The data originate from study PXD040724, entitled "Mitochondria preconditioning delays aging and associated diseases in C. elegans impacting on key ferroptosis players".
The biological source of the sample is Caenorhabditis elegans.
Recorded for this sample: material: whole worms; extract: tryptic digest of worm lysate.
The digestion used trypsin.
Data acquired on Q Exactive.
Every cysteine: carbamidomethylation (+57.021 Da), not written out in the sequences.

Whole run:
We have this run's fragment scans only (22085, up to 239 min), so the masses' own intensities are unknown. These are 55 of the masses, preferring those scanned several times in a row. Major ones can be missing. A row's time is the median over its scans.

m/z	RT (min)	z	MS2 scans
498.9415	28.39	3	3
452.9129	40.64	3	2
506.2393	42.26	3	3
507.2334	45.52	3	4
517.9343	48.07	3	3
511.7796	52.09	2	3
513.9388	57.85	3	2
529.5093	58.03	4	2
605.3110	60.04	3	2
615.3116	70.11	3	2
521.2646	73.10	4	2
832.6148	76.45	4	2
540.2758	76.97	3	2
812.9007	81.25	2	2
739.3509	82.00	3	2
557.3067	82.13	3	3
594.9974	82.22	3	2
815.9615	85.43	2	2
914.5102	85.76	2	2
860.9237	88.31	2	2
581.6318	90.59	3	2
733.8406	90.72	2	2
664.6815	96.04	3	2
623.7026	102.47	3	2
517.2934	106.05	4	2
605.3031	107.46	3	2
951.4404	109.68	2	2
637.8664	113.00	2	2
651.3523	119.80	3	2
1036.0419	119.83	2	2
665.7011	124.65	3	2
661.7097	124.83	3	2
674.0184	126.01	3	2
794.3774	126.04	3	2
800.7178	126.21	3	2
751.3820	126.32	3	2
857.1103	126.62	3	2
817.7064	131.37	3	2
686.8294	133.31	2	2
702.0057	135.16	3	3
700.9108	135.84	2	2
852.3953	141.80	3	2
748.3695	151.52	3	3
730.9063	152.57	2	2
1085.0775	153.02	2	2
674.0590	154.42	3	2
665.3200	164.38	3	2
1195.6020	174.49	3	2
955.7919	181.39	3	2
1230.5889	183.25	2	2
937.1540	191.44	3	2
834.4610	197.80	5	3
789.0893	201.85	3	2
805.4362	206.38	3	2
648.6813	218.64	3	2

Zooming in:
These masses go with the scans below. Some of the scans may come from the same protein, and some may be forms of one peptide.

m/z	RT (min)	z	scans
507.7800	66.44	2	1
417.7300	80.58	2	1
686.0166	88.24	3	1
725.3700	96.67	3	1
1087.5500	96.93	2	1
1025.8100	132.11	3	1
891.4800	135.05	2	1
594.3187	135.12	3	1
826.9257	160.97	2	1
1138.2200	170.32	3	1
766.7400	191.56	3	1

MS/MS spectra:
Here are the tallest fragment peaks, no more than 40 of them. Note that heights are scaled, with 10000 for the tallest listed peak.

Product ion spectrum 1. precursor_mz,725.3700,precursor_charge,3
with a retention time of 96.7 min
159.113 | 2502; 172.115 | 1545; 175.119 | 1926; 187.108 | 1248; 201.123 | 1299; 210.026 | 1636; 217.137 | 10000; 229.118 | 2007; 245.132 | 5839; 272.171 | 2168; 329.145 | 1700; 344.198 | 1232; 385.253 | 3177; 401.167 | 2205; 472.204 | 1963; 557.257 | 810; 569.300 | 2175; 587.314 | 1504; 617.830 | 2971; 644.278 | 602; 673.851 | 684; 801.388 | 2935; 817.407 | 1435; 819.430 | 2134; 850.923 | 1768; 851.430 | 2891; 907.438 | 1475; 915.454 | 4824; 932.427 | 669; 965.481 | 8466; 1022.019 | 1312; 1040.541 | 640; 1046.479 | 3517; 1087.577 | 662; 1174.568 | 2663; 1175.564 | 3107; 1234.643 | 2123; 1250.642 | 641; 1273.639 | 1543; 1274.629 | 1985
Best hit: MLVEVNDVVKNDETSDIPR via the M+1 peak (prob. 98%)
From: Very long-chain specific acyl-CoA dehydrogenase, mitochondrial (acdh-12, Q19057)
Annotated peaks: 175.119: y1+, 272.171: y2+, 385.253: y3+, 587.314: y5+, 817.407: y7+, 932.427: y8+, 1046.479: y9+, 1174.568: y10+, 1273.639: y11+, 850.923: y15++, 915.454: y16++, 245.132: b2+, 344.198: b3+, 801.388: b7+, 569.300: y5-H2O+, 217.137: a2+, 201.123: int VE-CO, 229.118: int VE, 329.145: int VND, 851.430: y15++ isotope, 1175.564: y10+ isotope

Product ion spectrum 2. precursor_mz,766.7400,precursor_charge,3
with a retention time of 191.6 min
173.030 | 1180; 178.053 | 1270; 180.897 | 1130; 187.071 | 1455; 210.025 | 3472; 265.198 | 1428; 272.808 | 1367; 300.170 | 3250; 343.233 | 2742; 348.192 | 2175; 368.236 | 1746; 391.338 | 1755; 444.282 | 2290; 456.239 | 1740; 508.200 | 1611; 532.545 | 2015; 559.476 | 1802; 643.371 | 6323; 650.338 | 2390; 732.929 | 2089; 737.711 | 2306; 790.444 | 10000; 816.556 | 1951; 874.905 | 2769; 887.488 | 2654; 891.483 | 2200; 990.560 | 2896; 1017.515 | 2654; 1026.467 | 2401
Best hit: IWISNGGFADVFTVFAQTPVK via the M+1 peak (prob. 70%); or IWISN[+0.9840]GGFADVFTVFAQTPVK (prob. 20%)
The extra dalton could be deamidation or an isotope peak.
From: Very long-chain specific acyl-CoA dehydrogenase, mitochondrial (acdh-12, Q19057)
Annotated peaks (first sequence): 343.233: y3+, 444.282: y4+, 643.371: y6+, 790.444: y7+, 990.560: y9+, 300.170: b2+, 348.192: int VFT

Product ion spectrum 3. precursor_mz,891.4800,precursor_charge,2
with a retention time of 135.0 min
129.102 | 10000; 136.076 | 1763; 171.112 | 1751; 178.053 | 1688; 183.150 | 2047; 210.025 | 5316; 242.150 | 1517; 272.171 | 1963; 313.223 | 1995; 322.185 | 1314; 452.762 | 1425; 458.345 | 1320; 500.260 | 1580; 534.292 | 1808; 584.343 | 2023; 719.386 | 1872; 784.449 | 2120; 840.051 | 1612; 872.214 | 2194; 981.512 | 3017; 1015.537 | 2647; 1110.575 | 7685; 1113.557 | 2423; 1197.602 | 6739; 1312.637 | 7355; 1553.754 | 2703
Best hit: KVAAVDSPSFVMNLFR via the M+1 peak (prob. 90%)
From: Very long-chain specific acyl-CoA dehydrogenase, mitochondrial (acdh-12, Q19057)
Annotated peaks: 322.185: y2+, 1110.575: y9+, 1197.602: y10+, 1312.637: y11+, 1553.754: y14+, 584.343: b6+, 242.150: int VAA

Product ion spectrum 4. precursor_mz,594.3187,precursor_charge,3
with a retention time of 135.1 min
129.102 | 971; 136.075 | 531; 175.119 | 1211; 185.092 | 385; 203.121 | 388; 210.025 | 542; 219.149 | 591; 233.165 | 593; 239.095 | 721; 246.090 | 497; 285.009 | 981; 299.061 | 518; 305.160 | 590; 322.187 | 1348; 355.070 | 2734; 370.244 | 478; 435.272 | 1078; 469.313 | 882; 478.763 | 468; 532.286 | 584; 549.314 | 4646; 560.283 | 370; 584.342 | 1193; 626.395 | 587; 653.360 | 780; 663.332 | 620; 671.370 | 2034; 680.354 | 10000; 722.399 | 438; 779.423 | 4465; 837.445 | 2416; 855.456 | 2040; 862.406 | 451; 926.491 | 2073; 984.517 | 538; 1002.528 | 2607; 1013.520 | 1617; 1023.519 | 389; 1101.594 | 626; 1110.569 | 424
Best hit: KVAAVDSPSFVMNLFR (prob. 99%)
From: Very long-chain specific acyl-CoA dehydrogenase, mitochondrial (acdh-12, Q19057)
Annotated peaks: 175.119: y1+, 322.187: y2+, 435.272: y3+, 549.314: y4+, 680.354: y5+, 779.423: y6+, 926.491: y7+, 1013.520: y8+, 1110.569: y9+, 370.244: b4+, 469.313: b5+, 584.342: b6+, 671.370: b7+, 855.456: b9+, 1002.528: b10+, 1101.594: b11+, 305.160: y2-NH3+, 532.286: y4-NH3+, 663.332: y5-NH3+, 653.360: b7-H2O+, 837.445: b9-H2O+, 984.517: b10-H2O+, 185.092: int SP, 246.090: int MN

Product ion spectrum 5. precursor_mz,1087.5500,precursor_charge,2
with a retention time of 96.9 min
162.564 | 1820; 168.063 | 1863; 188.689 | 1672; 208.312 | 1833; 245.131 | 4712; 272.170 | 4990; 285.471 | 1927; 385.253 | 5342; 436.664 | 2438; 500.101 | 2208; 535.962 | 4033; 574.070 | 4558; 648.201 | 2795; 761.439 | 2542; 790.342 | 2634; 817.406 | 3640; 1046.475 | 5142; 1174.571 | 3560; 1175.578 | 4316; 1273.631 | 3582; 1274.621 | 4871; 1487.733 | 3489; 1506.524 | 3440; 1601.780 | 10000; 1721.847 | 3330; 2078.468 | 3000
Best hit: MLVEVNDVVKNDETSDIPR via the M+1 peak (prob. 99%)
From: Very long-chain specific acyl-CoA dehydrogenase, mitochondrial (acdh-12, Q19057)
Annotated peaks: 272.170: y2+, 385.253: y3+, 817.406: y7+, 1046.475: y9+, 1174.571: y10+, 1273.631: y11+, 1487.733: y13+, 1601.780: y14+, 245.131: b2+, 1175.578: y10+ isotope

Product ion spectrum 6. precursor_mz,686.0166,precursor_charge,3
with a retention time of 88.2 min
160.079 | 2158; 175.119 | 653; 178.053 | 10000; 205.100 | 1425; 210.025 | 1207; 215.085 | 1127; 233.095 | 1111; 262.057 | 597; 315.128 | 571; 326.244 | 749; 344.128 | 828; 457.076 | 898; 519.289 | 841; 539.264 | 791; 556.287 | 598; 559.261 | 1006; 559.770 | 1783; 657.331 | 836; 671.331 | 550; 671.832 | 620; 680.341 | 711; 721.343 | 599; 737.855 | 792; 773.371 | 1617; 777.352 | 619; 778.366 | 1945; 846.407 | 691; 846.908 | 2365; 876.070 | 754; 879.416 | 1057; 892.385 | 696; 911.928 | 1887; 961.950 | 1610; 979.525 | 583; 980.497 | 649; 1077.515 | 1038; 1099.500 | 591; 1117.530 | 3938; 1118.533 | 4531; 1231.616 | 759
Best hit: KFAAFALTEPTTGSDASSVR (prob. 90%)
From: Very long-chain specific acyl-CoA dehydrogenase, mitochondrial (acdh-12, Q19057)
Annotated peaks: 175.119: y1+, 519.289: y5+, 721.343: y7+, 778.366: y8+, 879.416: y9+, 1077.515: y11+, 539.264: y11++, 979.525: b9+, 737.855: y15-NH3++, 846.407: y17-H2O++, 846.908: y17-NH3++, 680.341: prec-NH3+++

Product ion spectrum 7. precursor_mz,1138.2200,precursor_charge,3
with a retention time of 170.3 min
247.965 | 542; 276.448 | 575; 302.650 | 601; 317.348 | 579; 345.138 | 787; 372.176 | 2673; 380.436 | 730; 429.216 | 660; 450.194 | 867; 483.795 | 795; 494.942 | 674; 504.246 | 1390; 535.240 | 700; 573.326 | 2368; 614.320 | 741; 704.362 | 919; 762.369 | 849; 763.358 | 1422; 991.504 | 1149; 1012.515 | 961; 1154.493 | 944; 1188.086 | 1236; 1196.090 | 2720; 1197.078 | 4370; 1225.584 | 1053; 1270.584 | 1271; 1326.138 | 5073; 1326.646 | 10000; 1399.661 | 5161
Best hit: AVTDQVFPYPLNMTDEQKETLGMVMSPLEK via the M+1 peak (prob. 55%); or AVTDQ[+0.9840]VFPYPLNMTDEQKETLGMVMSPLEK (prob. 5%); or something unlisted (prob. 40%)
The extra dalton could be deamidation or an isotope peak.
From: Very long-chain specific acyl-CoA dehydrogenase, mitochondrial (acdh-12, Q19057), if the peptide is right
Annotated peaks (first sequence): 573.326: y5+, 704.362: y6+, 991.504: y9+, 1196.090: y21++, 1326.138: y23++, 1399.661: y24++, 614.320: b6+, 429.216: int MSPL, 1326.646: y23++ isotope

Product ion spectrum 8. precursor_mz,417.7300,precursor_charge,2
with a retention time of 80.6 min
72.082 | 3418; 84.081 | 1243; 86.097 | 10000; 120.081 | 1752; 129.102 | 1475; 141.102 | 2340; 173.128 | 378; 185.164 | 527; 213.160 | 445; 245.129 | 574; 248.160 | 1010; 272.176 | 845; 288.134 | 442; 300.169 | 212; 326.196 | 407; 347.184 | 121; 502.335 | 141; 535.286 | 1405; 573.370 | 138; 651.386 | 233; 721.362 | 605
Best hit: no peptide assigned

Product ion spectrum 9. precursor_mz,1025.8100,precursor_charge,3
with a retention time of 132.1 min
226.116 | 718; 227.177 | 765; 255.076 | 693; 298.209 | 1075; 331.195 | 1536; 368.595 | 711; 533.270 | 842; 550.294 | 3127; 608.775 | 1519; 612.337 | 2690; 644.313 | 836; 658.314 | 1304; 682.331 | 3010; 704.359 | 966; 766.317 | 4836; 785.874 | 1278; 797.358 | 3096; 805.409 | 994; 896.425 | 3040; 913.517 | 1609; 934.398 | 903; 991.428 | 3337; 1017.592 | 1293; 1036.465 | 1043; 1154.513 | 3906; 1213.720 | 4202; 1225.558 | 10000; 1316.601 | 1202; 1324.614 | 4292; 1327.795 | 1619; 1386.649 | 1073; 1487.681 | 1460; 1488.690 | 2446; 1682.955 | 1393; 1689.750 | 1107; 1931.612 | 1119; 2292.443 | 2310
Best hit: FGSCKGEPAGPQVATTYVAEEVDMQFTR (prob. 90%)
From: Eukaryotic translation initiation factor 3 subunit G (eif-3.G, Q19706)
Annotated peaks: 682.331: y5+, 797.358: y6+, 896.425: y7+, 1154.513: y9+, 1225.558: y10+, 1324.614: y11+, 1689.750: y14+, 766.317: b7+, 934.398: b9+, 991.428: b10+, 608.775: b12++, 658.314: b13++, 1386.649: b14+, 1487.681: b15+, 785.874: b16-H2O++, 226.116: int PQ, 550.294: int PAGPQV, 1488.690: b15+ isotope

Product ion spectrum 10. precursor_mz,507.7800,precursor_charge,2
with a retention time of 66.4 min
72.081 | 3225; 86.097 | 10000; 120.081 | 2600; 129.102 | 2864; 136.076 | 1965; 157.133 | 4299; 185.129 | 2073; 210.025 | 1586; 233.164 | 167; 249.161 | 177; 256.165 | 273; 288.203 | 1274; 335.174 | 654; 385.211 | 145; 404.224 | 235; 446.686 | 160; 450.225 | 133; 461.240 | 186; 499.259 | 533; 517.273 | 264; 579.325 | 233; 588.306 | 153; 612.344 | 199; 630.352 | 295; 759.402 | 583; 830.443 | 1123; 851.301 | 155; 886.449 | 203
Best hit: AIAELNDIR (prob. 99%)
From: Eukaryotic translation initiation factor 3 subunit G (eif-3.G, Q19706)
Annotated peaks: 288.203: y2+, 517.273: y4+, 630.352: y5+, 759.402: y6+, 830.443: y7+, 185.129: b2+, 256.165: b3+, 385.211: b4+, 612.344: b6+, 499.259: y4-H2O+, 157.133: a2+, 86.097: immonium L/I

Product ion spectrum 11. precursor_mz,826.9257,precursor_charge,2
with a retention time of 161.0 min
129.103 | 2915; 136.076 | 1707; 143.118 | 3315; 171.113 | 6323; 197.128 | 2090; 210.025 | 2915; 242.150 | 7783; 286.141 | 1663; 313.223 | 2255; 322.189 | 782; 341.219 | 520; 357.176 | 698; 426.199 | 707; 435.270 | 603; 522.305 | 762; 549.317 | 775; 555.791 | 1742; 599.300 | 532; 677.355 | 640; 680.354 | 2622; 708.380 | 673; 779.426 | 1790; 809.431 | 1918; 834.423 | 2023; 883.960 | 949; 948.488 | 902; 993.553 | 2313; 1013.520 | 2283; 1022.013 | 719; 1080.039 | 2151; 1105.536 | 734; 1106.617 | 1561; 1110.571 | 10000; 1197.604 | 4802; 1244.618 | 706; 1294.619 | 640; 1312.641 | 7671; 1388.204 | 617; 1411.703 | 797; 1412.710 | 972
Relative to scan 4, the neutral mass is about 128.10 Da lighter. The peaks in common include scan 4's y2+, y3+, y4+, y5+, y6+, y8+ and y9+. Shifted by that mass: scan 4's b4+ to 242.150 (b3+ here), b5+ to 341.219 (b4+ here).
Best hit: VAAVDSPSFVMNLFR (prob. 99%)
From: Very long-chain specific acyl-CoA dehydrogenase, mitochondrial (acdh-12, Q19057)
Annotated peaks: 322.189: y2+, 435.270: y3+, 549.317: y4+, 680.354: y5+, 779.426: y6+, 1013.520: y8+, 1110.571: y9+, 555.791: y9++, 1197.604: y10+, 599.300: y10++, 1312.641: y11+, 1411.703: y12+, 171.113: b2+, 242.150: b3+, 341.219: b4+, 1294.619: y11-H2O+, 143.118: a2+, 313.223: a4+, 286.141: int AVD, 357.176: int AAVD, 1412.710: y12+ isotope
Probably mixed in: KVGSVASAPYGSASILAITWAYIR (3+, m/z 827.79): 522.305: y4+, 708.380: y5+, 809.431: y6+, 993.553: y8+

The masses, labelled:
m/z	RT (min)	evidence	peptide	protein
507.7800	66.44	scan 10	AIAELNDIR	eif-3.G
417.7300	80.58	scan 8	unknown	-
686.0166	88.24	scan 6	KFAAFALTEPTTGSDASSVR	acdh-12
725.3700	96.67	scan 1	MLVEVNDVVKNDETSDIPR via the M+1 peak	acdh-12
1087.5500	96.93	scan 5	MLVEVNDVVKNDETSDIPR via the M+1 peak	acdh-12
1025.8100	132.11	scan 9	FGSCKGEPAGPQVATTYVAEEVDMQFTR	eif-3.G
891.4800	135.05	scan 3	KVAAVDSPSFVMNLFR via the M+1 peak	acdh-12
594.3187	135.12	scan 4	KVAAVDSPSFVMNLFR	acdh-12
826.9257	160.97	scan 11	VAAVDSPSFVMNLFR	acdh-12
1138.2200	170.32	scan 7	AVTDQVFPYPLNMTDEQKETLGMVMSPLEK via the M+1 peak (uncertain)	acdh-12, if the peptide is right
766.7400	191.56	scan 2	IWISNGGFADVFTVFAQTPVK via the M+1 peak (uncertain)	acdh-12

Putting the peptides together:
- Scans 1, 2, 3, 4, 5, 6 and 11: 5 peptides of Very long-chain specific acyl-CoA dehydrogenase, mitochondrial (acdh-12, Q19057). These scans cover residues 33-48, 81-99, 179-198 and 217-237 of its 613 residues. Scan 7 may belong here too.
- Scans 9 and 10: 2 peptides of Eukaryotic translation initiation factor 3 subunit G (eif-3.G, Q19706). These scans cover residues 75-102 and 239-247 of its 262 residues.